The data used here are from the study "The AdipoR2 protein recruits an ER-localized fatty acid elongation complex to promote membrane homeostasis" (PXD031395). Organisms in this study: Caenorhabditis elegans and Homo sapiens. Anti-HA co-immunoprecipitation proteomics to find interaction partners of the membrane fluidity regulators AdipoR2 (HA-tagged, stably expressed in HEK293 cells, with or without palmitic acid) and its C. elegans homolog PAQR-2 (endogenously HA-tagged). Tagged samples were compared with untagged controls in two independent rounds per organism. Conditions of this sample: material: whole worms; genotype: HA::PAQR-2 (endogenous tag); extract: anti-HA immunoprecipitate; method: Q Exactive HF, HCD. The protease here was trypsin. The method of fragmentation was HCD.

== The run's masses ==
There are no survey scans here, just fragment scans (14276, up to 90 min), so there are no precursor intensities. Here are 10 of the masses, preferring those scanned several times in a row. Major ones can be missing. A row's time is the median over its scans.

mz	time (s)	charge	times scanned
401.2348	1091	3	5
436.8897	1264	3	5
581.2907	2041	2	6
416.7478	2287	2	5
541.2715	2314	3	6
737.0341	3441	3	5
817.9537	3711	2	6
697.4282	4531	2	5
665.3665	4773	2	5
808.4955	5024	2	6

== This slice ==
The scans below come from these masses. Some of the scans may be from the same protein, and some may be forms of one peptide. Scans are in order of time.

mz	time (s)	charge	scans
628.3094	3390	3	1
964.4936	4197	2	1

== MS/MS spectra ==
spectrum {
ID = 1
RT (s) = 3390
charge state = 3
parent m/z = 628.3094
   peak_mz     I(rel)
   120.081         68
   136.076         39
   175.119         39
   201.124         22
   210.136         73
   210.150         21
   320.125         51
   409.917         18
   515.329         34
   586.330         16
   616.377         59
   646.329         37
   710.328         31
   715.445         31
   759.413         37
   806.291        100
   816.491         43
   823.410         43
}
Assignments: 175.119 (y(1) +R), 515.329 (y(5)), 616.377 (y(6) +T), 715.445 (y(7) +V), 816.491 (y(8) +T), 806.291 (b(7)), 201.124 (int. TV), 136.076 (immonium Y)
Likeliest peptide: RPSSNC(mmts)DPYTVTGALVR isolated at M+1
Estimated confidence: fairly high

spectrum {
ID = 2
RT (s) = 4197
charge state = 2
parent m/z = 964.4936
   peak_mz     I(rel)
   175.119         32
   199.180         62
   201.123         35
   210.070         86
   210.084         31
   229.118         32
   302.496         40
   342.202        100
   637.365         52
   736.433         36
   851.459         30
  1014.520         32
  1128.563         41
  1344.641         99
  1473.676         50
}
Assignments: 175.119 (y(1) +R), 637.365 (y(5)), 736.433 (y(6) +V), 851.459 (y(7) +D), 1014.520 (y(8) +Y), 1128.563 (y(9) +N), 1344.641 (y(11) +SE), 1473.676 (y(12) +E), 342.202 (b(3) +LID), 199.180 (a(2)), 201.123 (int. ID-CO), 229.118 (int. ID)
Likeliest peptide: LIDLESENYDVSYIVR
Estimated confidence: fairly high

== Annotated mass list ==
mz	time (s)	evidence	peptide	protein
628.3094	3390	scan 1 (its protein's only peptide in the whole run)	RPSSNC(mmts)DPYTVTGALVR isolated at M+1	gln-3 (rests on one peptide)
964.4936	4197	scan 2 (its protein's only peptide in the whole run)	LIDLESENYDVSYIVR	tni-4 (rests on one peptide)